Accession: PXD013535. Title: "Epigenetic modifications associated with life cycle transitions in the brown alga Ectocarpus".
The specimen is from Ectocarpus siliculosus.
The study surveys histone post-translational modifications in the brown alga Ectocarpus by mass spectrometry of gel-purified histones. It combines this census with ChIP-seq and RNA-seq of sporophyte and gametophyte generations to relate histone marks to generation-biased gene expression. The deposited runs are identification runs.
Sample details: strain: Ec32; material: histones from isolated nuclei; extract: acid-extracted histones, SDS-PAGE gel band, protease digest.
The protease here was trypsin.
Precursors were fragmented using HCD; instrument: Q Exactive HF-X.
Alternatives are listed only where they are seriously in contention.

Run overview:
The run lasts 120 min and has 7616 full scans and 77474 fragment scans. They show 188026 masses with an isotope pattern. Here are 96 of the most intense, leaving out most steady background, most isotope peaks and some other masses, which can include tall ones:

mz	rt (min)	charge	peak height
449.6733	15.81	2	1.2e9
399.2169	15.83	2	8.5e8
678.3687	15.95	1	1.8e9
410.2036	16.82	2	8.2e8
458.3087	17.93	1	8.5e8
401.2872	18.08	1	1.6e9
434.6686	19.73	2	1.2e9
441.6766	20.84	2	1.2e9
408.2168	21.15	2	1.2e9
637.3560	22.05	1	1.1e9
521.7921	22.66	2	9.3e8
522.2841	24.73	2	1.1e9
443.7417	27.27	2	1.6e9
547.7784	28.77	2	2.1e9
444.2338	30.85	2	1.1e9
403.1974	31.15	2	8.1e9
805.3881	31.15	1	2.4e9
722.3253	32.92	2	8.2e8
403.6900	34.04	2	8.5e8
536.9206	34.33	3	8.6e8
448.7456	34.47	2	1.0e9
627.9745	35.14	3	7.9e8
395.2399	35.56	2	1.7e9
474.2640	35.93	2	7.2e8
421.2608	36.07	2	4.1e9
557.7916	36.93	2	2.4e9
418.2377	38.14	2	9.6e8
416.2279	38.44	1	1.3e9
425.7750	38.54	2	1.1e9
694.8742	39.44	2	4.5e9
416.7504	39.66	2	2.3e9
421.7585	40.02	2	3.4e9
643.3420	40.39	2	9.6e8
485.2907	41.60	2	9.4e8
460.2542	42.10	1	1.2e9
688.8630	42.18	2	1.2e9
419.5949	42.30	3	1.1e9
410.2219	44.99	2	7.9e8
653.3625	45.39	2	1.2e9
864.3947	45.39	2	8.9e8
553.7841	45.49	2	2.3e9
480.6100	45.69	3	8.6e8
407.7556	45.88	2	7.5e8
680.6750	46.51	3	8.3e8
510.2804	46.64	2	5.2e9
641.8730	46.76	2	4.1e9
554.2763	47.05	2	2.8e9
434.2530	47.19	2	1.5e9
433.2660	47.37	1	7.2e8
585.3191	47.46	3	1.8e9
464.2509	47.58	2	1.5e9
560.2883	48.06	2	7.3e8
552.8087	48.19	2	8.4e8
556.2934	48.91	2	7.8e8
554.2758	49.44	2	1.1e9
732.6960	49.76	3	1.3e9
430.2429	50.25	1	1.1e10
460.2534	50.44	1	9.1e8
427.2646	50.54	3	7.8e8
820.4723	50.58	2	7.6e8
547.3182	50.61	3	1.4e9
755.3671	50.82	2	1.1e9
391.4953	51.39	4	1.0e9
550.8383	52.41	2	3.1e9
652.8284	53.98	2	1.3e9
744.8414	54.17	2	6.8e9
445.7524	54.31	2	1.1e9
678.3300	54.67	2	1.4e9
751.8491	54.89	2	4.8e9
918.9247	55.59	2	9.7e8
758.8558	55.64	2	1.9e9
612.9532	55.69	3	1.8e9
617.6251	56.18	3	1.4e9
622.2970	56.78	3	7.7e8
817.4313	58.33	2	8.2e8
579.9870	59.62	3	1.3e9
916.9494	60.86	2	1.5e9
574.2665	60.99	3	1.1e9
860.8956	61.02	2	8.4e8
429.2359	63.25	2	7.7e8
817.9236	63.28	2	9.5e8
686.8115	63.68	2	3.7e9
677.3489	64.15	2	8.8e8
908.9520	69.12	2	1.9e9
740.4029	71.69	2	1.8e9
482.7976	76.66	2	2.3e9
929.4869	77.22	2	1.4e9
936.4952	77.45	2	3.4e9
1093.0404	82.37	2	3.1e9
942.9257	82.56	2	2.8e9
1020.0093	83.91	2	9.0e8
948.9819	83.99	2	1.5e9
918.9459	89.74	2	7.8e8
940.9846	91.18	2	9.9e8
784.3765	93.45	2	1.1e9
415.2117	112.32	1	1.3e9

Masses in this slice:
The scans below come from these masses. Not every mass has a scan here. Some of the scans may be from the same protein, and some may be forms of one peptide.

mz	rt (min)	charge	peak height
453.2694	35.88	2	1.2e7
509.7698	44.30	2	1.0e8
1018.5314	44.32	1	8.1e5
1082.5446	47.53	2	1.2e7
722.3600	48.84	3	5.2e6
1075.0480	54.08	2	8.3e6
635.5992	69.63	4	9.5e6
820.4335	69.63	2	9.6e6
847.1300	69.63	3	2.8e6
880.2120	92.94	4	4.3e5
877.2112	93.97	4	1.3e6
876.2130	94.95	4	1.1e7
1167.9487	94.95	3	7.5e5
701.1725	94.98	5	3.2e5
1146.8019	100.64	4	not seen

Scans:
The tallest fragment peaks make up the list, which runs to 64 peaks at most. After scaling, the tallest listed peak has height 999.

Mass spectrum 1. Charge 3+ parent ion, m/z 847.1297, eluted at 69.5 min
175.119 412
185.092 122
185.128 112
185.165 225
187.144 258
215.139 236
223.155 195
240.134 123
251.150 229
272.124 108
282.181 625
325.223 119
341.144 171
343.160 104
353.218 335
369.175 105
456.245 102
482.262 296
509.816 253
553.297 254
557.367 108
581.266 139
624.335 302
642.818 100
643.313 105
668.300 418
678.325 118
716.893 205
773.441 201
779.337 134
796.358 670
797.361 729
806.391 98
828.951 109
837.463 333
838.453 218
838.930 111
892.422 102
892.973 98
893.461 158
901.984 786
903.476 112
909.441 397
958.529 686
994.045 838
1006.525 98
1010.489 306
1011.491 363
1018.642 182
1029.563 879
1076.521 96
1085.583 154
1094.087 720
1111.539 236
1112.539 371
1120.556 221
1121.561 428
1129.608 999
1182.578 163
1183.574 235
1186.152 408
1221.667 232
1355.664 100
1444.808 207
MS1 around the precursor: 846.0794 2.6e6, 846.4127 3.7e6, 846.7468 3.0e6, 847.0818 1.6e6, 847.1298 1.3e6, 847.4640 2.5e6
Sequence: PAIAEAAIEQLNNADLGGRPIHIR (prob. 99%)
Peak identities: y1 +R (175.119); y9^2 (509.816); y13^2 (716.893); y14^2 +L (773.441); y15^2 +Q (837.463); y16^2 +E (901.984); y17^2 +I (958.529); y18^2 +A (994.045); y19^2 +A (1029.563); y20^2 +E (1094.087); y21^2 +A (1129.608); y22^2 +I (1186.152); b3 +PAI (282.181); b4 +A (353.218); b5 +E (482.262); b6 +A (553.297); b7 +A (624.335); y15-NH3^2 (828.951); y16-H2O^2 (892.973); y16-NH3^2 (893.461); y20-NH3^2 (1085.583); a4 (325.223); int AI (185.128); int IH-CO (223.155); int IH (251.150); int AEA (272.124); int AEAA (343.160)

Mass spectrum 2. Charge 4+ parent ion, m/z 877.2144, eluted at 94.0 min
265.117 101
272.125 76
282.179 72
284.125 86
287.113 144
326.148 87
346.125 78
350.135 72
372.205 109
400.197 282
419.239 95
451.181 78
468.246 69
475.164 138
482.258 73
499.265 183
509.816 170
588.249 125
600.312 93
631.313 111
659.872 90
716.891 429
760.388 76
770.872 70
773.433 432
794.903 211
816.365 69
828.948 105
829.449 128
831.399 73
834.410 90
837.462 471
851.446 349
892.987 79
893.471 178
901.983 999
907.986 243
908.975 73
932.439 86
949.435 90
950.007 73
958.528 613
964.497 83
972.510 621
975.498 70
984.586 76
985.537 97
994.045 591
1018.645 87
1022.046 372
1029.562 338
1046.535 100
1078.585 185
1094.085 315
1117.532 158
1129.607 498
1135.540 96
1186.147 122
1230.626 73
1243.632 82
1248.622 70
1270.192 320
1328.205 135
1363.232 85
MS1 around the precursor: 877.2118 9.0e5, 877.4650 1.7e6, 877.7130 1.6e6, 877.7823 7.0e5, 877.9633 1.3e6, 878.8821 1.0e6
Sequence: GW[Trp->Kynurenin]GLVTYADPAIAEAAIEQLNNADLGGRPIHIR (prob. 35%)
Peak identities: y9^2 (509.816); y12^2 +NAD (659.872); y13^2 +N (716.891); y14^2 +L (773.433); y15^2 +Q (837.462); y16^2 +E (901.983); y17^2 +I (958.528); y18^2 +A (994.045); y19^2 +A (1029.562); y20^2 +E (1094.085); y21^2 +A (1129.607); y22^2 +I (1186.147); y24^2 +PA (1270.192); y26^2 +AD (1363.232); b11 (1135.540); b12 +I (1248.622); y15-NH3^2 (828.948); y16-H2O^2 (892.987); y16-NH3^2 (893.471); y17-NH3^2 (950.007); y18-NH3^2 (985.537); b3-H2O (287.113); b4-H2O (400.197); b5-H2O (499.265); b6-H2O (600.312); b8-H2O (834.410); b9-H2O (949.435); b11-H2O (1117.532); b12-H2O (1230.626); int TY (265.117); int AEA (272.125); int PAI (282.179); int ADP (284.125); int YAD (350.135); int TYAD (451.181); int PAIAE (482.258); y15-NH3^2 iso1 (829.449)

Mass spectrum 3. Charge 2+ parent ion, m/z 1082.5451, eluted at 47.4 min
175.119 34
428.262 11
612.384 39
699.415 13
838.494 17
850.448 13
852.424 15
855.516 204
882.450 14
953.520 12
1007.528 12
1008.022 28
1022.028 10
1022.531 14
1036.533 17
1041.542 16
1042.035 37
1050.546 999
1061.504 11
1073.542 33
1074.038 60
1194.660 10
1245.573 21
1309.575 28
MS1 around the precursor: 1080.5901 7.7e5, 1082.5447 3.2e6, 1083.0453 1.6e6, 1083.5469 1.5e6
Sequence: AISEM[Oxidation]QNYQIDSRPIQVR (prob. 60%)
Peak identities: y1 +R (175.119); y5 (612.384); y7 +SR (855.516); y14^2 (882.450); b11 (1309.575); y7-NH3 (838.494); y8-NH3 (953.520); y10-NH3 (1194.660); y14-CH4SO^2 (850.448); b11-CH4SO (1245.573); precursor-CH4SO^2 (1050.546); precursor-H2O^2 (1073.542); precursor-NH3^2 (1074.038)

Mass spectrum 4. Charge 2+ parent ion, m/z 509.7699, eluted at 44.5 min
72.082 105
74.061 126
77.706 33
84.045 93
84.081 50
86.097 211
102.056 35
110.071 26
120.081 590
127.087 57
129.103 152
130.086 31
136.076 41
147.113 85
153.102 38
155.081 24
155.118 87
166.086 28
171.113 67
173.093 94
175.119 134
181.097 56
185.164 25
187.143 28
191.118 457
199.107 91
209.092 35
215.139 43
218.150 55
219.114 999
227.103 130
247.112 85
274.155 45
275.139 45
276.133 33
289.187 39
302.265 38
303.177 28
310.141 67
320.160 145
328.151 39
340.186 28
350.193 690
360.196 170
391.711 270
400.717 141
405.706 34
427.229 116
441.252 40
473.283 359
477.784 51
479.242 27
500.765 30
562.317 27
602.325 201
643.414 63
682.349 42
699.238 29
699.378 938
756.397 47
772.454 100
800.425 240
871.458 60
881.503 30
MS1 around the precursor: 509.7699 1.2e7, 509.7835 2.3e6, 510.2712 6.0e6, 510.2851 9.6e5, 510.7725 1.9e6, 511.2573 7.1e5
Sequence: FATPELGQR (prob. 99%)
Peak identities: y1 +R (175.119); y2 +Q (303.177); y3 +G (360.196); y4 +L (473.283); y5 +E (602.325); y6 +P (699.378); y6^2 (350.193); y7 +T (800.425); y7^2 (400.717); y8 +A (871.458); b2 +FA (219.114); b3 +T (320.160); y6-NH3 (682.349); y7-H2O^2 (391.711); y8-H2O^2 (427.229); a2 (191.118); precursor-H2O^2 (500.765); int AT-H2O (155.081); int LG (171.113); int AT (173.093); int TP-H2O (181.097); int TP (199.107); int PE-H2O (209.092); int PE (227.103); int TPE-H2O (310.141); int TPE (328.151); int PEL (340.186); imm. T (74.061); imm. E-H2O (84.045); imm. L/I (86.097); imm. E (102.056); imm. F (120.081)

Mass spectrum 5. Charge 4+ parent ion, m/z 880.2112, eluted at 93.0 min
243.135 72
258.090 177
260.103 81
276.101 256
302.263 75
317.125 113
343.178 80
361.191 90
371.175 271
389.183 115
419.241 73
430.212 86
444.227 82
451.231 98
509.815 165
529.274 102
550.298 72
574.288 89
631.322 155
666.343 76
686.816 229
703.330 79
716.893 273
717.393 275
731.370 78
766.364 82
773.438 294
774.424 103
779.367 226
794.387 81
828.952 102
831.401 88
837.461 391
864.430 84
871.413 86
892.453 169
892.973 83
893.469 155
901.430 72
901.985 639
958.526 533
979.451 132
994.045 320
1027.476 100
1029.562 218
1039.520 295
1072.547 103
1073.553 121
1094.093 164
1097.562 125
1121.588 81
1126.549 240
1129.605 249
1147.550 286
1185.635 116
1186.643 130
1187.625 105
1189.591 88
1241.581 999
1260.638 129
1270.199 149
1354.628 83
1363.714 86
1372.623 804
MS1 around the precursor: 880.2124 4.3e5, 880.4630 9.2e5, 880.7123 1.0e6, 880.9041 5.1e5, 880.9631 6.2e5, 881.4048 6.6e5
Against scan 1, the neutral mass is about 978.45 Da heavier. Recurring here: that scan's y14^2, y15^2, y16^2, y17^2, y18^2, y19^2, y20^2 and y21^2. Shifted by that mass: that scan's b3 to 1260.638 (b12 here).
Sequence: GW[Oxidation]GLVTYADPAIAEAAIEQLNNADLGGRPIHIR (prob. 75%)
Peak identities: y9^2 (509.815); y13^2 (716.893); y14^2 +L (773.438); y15^2 +Q (837.461); y16^2 +E (901.985); y17^2 +I (958.526); y18^2 +A (994.045); y19^2 +A (1029.562); y20^2 +E (1094.093); y21^2 +A (1129.605); y24^2 +PAI (1270.199); b2 +GW[Oxidation] (260.103); b3 +G (317.125); b4 +L (430.212); b5 +V (529.274); b8 +TYA (864.430); b9 +D (979.451); b11 +PA (1147.550); b12 +I (1260.638); y15-NH3^2 (828.952); y16-H2O^2 (892.973); y16-NH3^2 (893.469); int IE (243.135); y13^2 iso1 (717.393)

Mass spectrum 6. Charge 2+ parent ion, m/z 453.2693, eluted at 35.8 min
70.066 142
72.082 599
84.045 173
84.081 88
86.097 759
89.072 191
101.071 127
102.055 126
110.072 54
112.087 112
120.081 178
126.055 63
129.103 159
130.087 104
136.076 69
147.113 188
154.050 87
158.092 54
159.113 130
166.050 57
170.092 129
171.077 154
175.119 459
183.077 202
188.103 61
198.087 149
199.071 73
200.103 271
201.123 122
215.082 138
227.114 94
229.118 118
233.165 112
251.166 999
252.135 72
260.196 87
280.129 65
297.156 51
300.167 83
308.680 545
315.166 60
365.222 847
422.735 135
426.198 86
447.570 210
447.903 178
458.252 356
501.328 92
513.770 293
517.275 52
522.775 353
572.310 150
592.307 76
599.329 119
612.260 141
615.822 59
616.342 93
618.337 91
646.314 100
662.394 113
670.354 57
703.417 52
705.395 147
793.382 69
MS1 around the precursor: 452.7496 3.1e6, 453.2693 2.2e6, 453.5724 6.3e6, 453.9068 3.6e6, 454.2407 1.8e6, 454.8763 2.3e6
Sequence: SRGFGILR (prob. 60%)
Peak identities: y1 +R (175.119); y6 (662.394); b6 (618.337); y1-NH3 (158.092); b2-NH3 (227.114); imm. L/I (86.097); imm. R-NH3 (112.087); imm. F (120.081)

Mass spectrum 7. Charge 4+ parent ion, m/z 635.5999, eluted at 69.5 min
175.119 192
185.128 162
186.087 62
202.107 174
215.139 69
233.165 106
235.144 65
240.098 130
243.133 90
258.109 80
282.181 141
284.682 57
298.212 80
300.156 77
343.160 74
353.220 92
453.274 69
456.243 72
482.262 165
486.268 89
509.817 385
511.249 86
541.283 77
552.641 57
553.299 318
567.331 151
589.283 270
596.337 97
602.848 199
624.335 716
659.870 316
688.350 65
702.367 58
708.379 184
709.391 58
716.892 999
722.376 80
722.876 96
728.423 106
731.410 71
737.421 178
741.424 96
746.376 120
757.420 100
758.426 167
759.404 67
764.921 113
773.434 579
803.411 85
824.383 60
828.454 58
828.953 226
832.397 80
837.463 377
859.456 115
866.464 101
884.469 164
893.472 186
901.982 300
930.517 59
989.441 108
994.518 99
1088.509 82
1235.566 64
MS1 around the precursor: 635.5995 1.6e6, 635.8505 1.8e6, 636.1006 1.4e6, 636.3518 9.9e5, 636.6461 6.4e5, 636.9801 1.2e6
The same neutral mass as scan 1, at another charge and at about the same time. Shared peaks include scan 1's b6, b7, y1, y9^2, y13^2, y14^2, y15^2 and y16^2.
Sequence: PAIAEAAIEQLNNADLGGRPIHIR (prob. 99%)
Peak identities: y1 +R (175.119); y8^2 (453.274); y9^2 +L (509.817); y10^2 +D (567.331); y11^2 +A (602.848); y12^2 +N (659.870); y13^2 +N (716.892); y14^2 +L (773.434); y15^2 +Q (837.463); y16^2 +E (901.982); b3 +PAI (282.181); b4 +A (353.220); b5 +E (482.262); b6 +A (553.299); b7 +A (624.335); b8 +I (737.421); b9 +E (866.464); b10 +Q (994.518); y13-NH3^2 (708.379); y14-NH3^2 (764.921); y15-H2O^2 (828.454); y15-NH3^2 (828.953); y16-NH3^2 (893.472); a7 (596.337); int AI (185.128); int NA (186.087); int IE-CO (215.139); int EQ-H2O (240.098); int IE (243.133); int EQ (258.109); int ADL (300.156); int AEAA (343.160)

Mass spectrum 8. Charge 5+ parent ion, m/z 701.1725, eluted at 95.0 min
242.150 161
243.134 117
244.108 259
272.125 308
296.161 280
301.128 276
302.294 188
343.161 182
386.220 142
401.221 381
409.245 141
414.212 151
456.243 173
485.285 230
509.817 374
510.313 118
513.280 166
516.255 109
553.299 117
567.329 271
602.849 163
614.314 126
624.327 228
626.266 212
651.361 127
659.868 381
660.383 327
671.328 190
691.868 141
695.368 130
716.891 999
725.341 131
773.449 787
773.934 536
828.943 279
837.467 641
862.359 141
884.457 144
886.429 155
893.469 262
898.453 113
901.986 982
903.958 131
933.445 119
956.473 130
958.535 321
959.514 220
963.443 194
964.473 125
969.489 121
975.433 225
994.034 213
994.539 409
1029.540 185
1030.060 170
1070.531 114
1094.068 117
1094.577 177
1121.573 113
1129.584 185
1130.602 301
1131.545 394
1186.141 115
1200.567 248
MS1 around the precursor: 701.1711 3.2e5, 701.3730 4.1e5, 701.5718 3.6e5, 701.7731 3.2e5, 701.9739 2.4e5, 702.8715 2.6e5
Relative to scan 7, this peptide measures about 962.46 Da heavier. Recurring here: scan 7's y9^2, y10^2, y11^2, y12^2, y13^2, y15^2 and y16^2.
Sequence: GWGLVTYADPAIAEAAIEQLNNADLGGRPIHIR (prob. 99%)
Peak identities: y9^2 (509.817); y10^2 +D (567.329); y11^2 +A (602.849); y12^2 +N (659.868); y13^2 +N (716.891); y15^2 +QL (837.467); y16^2 +E (901.986); y17^2 +I (958.535); y18^2 +A (994.034); y20^2 +EA (1094.068); y21^2 +A (1129.584); y22^2 +I (1186.141); b2 +GW (244.108); b3 +G (301.128); b4 +L (414.212); b5 +V (513.280); b9 (963.443); b11 +PA (1131.545); y12-NH3^2 (651.361); y15-NH3^2 (828.943); y16-NH3^2 (893.469); a4 (386.220); a5 (485.285); int QL (242.150); int IE (243.134); int AEA (272.125); int AEAA (343.161); int PAIAEA (553.299); y18^2 iso1 (994.539); y20^2 iso1 (1094.577)

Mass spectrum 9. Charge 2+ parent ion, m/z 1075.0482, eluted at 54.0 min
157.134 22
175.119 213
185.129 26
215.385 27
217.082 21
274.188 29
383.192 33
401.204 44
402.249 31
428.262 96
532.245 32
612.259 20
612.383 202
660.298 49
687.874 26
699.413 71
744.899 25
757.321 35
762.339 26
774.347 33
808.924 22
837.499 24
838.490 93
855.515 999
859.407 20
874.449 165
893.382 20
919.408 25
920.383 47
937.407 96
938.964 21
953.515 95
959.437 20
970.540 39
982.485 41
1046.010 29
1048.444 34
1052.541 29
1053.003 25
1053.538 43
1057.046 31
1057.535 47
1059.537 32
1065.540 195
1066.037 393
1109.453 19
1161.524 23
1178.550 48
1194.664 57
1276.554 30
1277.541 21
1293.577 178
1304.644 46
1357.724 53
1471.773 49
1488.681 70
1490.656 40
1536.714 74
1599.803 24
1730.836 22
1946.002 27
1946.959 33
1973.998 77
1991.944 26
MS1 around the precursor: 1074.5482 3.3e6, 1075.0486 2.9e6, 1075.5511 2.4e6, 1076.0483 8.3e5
Sequence: AISEMQNYQIDSRPIQVR at M+1 (prob. 99%)
Peak identities: y1 +R (175.119); y2 +V (274.188); y3 +Q (402.249); y5 +PI (612.383); y7 +SR (855.515); y8 +D (970.540); y11^2 +YQI (687.874); y12^2 +N (744.899); y13^2 +Q (808.924); y14^2 +M (874.449); y15^2 +E (938.964); y16^2 +S (982.485); b2 +AI (185.129); b4 +SE (401.204); b5 +M (532.245); b6 +Q (660.298); b7 +N (774.347); b8 +Y (937.407); b10 +QI (1178.550); b11 +D (1293.577); b13 +SR (1536.714); b17 (1973.998); y7-H2O (837.499); y7-NH3 (838.490); y8-NH3 (953.515); y10-NH3 (1194.664); y11-NH3 (1357.724); y12-NH3 (1471.773); y13-NH3 (1599.803); y16-NH3 (1946.959); b4-H2O (383.192); b7-NH3 (757.321); b8-H2O (919.408); b8-NH3 (920.383); b9-NH3 (1048.444); b10-NH3 (1161.524); b11-NH3 (1276.554); a2 (157.134); precursor-H2O^2 (1065.540); precursor-NH3^2 (1066.037); int SE (217.082)

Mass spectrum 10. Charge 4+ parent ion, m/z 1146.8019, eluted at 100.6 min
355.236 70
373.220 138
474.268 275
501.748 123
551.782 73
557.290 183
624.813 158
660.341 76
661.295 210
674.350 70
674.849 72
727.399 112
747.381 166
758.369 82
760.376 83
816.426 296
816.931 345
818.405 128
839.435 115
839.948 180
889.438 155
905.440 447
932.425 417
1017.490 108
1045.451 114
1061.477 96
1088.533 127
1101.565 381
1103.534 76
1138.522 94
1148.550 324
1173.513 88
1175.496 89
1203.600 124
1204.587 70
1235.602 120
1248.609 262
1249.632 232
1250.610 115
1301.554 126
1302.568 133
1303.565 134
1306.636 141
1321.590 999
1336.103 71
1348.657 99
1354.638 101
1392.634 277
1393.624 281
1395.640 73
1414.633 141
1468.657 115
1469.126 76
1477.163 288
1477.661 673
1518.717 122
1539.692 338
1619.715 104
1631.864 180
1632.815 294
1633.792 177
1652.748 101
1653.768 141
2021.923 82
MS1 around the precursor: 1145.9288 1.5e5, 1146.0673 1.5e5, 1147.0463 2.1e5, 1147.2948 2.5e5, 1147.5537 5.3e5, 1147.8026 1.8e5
Sequence: KEVEASGGFPVFVGNLPWSTTDEDLQQIFAPYEPYDC[Propionamide]HVK (prob. 35%)
Peak identities: y7 (932.425); y8 +E (1061.477); y10 +PY (1321.590); y10^2 (661.295); y11 +A (1392.634); y12 +F (1539.692); y13 +I (1652.748); y24^2 (1477.163); b5 (557.290); b8 +SGG (758.369); b9 +F (905.440); b10^2 +P (501.748); b11 +V (1101.565); b12 +F (1248.609); b12^2 (624.813); b13^2 +V (674.350); b16 +GNL (1631.864); b16^2 (816.426); y10-H2O (1303.565); y24-NH3^2 (1468.657); b13^2 iso1 (674.849); b16^2 iso1 (816.931); y24^2 iso1 (1477.661)

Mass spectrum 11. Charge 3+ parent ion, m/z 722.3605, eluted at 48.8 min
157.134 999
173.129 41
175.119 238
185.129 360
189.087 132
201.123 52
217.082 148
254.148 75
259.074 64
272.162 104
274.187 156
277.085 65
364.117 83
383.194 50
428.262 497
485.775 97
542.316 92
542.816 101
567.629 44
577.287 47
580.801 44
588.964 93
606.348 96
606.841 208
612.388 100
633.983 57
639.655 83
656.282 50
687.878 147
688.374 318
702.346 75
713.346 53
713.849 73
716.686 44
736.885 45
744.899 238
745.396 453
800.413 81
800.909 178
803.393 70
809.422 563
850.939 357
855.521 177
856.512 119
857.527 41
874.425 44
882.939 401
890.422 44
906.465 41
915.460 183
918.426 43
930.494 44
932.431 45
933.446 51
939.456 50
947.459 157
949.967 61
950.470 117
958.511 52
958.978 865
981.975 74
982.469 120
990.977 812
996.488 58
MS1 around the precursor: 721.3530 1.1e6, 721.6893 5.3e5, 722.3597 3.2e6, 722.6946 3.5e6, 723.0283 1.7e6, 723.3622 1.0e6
Sequence: AISEM[Oxidation]Q[Deamidated]NYQIDSRPIQVR (prob. 35%); else AISEM[Oxidation]QN[Deamidated]YQIDSRPIQVR (prob. 30%); else AISEM[Oxidation]QNYQ[Deamidated]IDSRPIQVR (prob. 30%)
Peak identities, assuming the first: y1 +R (175.119); y2 +V (274.187); y5 +PIQ (612.388); y7 +SR (855.521); y7^2 (428.262); y8^2 +D (485.775); y9^2 +I (542.316); y10^2 +Q (606.348); y11^2 +Y (687.878); y12^2 +N (744.899); y13^2 +Q[Deamidated] (809.422); y14^2 +M[Oxidation] (882.939); y15^2 +E (947.459); y16^2 +S (990.977); b2 +AI (185.129); b3 +S (272.162); y13-H2O^2 (800.413); y13-NH3^2 (800.909); y14-CH4SO^2 (850.939); y14-NH3^2 (874.425); y15-CH4SO^2 (915.460); y16-CH4SO^2 (958.978); y16-H2O^2 (981.975); y16-NH3^2 (982.469); b3-H2O (254.148); b4-H2O (383.194); a2 (157.134); precursor-NH3^3 (716.686); int IS-CO (173.129); int SE-CO (189.087); int IS (201.123); int SE (217.082); int EM[Oxidation]-H2O (259.074); int EM[Oxidation] (277.085); int SEM[Oxidation] (364.117); y9^2 iso1 (542.816)

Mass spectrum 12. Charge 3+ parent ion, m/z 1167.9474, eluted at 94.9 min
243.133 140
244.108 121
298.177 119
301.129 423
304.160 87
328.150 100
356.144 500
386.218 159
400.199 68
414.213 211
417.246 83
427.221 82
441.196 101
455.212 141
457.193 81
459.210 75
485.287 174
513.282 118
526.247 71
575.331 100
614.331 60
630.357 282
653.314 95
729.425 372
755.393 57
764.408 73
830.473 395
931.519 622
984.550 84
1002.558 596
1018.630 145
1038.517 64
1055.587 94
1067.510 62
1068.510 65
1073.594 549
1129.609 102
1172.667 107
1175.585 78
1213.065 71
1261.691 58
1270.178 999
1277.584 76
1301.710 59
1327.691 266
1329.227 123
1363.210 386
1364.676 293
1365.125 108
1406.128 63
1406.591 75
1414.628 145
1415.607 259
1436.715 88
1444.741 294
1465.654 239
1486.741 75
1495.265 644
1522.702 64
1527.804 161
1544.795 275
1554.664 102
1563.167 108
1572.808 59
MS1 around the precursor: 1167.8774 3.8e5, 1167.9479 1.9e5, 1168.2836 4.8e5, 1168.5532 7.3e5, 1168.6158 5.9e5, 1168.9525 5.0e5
Same neutral mass as scan 8, at another charge and at about the same time. Recurring here: scan 8's b2, b3, b4, b5 and y21^2.
Sequence: GWGLVTYADPAIAEAAIEQLNNADLGGRPIHIR (prob. 90%)
Peak identities: y9 (1018.630); y21^2 (1129.609); y24^2 +PAI (1270.178); y25^2 +D (1327.691); y26^2 +A (1363.210); y27^2 +Y (1444.741); y28^2 +T (1495.265); y29^2 +V (1544.795); b2 +GW (244.108); b3 +G (301.129); b4 +L (414.213); b5 +V (513.282); b6 +T (614.331); y12-NH3 (1301.710); y24-NH3^2 (1261.691); y28-NH3^2 (1486.741); a4 (386.218); a5 (485.287)

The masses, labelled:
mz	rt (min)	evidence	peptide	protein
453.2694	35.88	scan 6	SRGFGILR (uncertain)	RRM domain-containing protein (D8LK87), if the peptide is right
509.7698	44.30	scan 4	FATPELGQR	RRM domain-containing protein (D8LK87)
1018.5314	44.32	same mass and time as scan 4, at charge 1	FATPELGQR	RRM domain-containing protein (D8LK87)
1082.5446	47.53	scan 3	AISEM[Oxidation]QNYQIDSRPIQVR (uncertain)	RRM domain-containing protein (D8LK87), if the peptide is right
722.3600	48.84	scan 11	AISEM[Oxidation]Q[Deamidated]NYQIDSRPIQVR (site uncertain)	RRM domain-containing protein (D8LK87)
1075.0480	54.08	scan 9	AISEMQNYQIDSRPIQVR at M+1	RRM domain-containing protein (D8LK87)
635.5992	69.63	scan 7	PAIAEAAIEQLNNADLGGRPIHIR	RRM domain-containing protein (D8LK87)
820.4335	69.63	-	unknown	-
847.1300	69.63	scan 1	PAIAEAAIEQLNNADLGGRPIHIR	RRM domain-containing protein (D8LK87)
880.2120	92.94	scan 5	GW[Oxidation]GLVTYADPAIAEAAIEQLNNADLGGRPIHIR (uncertain)	RRM domain-containing protein (D8LK87), if the peptide is right
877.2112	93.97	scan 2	GW[Trp->Kynurenin]GLVTYADPAIAEAAIEQLNNADLGGRPIHIR (only a guess)	RRM domain-containing protein (D8LK87), if the peptide is right
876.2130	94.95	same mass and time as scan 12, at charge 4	GWGLVTYADPAIAEAAIEQLNNADLGGRPIHIR	RRM domain-containing protein (D8LK87)
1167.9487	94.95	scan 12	GWGLVTYADPAIAEAAIEQLNNADLGGRPIHIR	RRM domain-containing protein (D8LK87)
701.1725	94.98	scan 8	GWGLVTYADPAIAEAAIEQLNNADLGGRPIHIR	RRM domain-containing protein (D8LK87)
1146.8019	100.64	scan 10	KEVEASGGFPVFVGNLPWSTTDEDLQQIFAPYEPYDC[Propionamide]HVK (only a guess)	RRM domain-containing protein (D8LK87), if the peptide is right

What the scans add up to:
- Scans 1, 4, 7, 8, 9, 11 and 12: 4 peptides of RRM domain-containing protein (Esi_0283_0009, D8LK87). These scans cover residues 94-126 and 184-210 of its 362 residues. Scans 2, 3, 5, 6 and 10 may belong here too.